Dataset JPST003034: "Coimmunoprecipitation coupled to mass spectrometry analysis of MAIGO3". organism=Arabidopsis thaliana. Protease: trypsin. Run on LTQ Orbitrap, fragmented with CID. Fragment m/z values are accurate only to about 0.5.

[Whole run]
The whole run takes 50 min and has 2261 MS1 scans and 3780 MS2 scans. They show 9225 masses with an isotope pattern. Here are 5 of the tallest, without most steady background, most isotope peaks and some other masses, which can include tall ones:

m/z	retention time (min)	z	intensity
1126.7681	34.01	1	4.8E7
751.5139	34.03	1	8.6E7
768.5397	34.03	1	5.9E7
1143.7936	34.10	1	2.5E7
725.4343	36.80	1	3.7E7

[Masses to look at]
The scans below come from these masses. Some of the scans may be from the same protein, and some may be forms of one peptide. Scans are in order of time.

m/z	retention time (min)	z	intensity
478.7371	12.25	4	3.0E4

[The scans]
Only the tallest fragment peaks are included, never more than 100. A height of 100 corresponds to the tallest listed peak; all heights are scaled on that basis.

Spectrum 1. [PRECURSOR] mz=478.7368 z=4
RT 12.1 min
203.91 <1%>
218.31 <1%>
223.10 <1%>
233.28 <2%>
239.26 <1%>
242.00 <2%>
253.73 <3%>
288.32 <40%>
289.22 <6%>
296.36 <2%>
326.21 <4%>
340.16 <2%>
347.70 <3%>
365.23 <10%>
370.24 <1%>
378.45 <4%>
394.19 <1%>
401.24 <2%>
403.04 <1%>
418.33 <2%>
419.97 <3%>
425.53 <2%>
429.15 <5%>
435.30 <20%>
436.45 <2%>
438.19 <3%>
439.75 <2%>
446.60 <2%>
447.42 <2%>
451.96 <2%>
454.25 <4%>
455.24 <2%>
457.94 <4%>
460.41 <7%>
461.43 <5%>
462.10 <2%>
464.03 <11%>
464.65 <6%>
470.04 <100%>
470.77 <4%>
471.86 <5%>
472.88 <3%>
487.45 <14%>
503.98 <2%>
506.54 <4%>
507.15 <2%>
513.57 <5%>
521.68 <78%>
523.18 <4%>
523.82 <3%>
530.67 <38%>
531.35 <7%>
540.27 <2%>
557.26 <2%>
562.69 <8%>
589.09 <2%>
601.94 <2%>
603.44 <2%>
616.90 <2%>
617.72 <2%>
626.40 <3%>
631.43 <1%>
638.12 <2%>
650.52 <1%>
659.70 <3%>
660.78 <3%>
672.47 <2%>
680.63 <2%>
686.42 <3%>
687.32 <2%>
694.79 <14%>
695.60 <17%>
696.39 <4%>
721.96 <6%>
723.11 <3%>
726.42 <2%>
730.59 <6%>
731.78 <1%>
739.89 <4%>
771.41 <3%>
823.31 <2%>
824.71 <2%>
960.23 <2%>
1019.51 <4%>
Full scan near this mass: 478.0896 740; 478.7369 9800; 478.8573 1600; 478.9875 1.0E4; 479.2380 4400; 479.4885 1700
Rank 1: SLSFSHKKESSTDSQDK as its M+1 isotope - 0.55; or another sequence or form - 0.45
Peaks accounted for: 695.60 = y12^2, 464.03 = y12^3, 288.32 = b3, 435.30 = b4, 436.45 = b4 13C

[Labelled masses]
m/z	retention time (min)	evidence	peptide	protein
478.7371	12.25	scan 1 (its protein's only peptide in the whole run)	SLSFSHKKESSTDSQDK as its M+1 isotope (uncertain)	hypothetical protein (A0A7G2F4S9), if the peptide is right (rests on one peptide)